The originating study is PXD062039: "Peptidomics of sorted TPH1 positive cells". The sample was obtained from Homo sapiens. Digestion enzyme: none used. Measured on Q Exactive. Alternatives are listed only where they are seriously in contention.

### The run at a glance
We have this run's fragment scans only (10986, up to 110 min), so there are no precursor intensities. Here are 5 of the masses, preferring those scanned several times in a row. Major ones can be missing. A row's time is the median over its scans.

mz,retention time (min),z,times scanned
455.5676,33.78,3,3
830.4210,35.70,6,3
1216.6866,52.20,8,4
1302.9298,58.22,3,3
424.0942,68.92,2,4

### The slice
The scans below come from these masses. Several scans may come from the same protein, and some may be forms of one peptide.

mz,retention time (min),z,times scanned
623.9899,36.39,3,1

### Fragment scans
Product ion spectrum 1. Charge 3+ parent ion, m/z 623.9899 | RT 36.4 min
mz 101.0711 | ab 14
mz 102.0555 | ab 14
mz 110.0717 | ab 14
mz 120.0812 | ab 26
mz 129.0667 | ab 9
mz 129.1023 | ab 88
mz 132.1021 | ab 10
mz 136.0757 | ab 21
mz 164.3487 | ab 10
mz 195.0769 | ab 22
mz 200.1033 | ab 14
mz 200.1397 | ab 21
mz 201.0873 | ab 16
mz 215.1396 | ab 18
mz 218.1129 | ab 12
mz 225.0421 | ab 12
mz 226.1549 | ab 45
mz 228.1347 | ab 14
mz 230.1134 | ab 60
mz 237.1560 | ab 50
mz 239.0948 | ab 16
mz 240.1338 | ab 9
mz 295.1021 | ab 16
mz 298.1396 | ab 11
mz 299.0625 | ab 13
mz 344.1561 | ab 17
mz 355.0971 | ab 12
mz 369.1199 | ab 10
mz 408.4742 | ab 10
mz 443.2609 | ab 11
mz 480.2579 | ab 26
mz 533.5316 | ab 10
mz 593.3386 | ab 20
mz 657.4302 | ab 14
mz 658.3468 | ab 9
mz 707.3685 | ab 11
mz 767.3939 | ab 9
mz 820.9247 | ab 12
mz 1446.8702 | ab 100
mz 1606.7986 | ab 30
Fragment ions:
218.1129  y2
443.2609  y4
658.3468  y6
707.3685  y12 2+
820.9247  y14 2+
230.1134  b2
344.1561  b3
200.1033  y2-H2O
201.0873  y2-NH3
101.0711  Q immonium
120.0812  F immonium
Best match: TQNIFFM[+15.9949]SKVTNPKQA - 90%
From: Alpha-1-antichymotrypsin (SERPINA3, P01011)

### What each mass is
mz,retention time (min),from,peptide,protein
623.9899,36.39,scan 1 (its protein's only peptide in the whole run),TQNIFFM[+15.9949]SKVTNPKQA,SERPINA3 (rests on one peptide)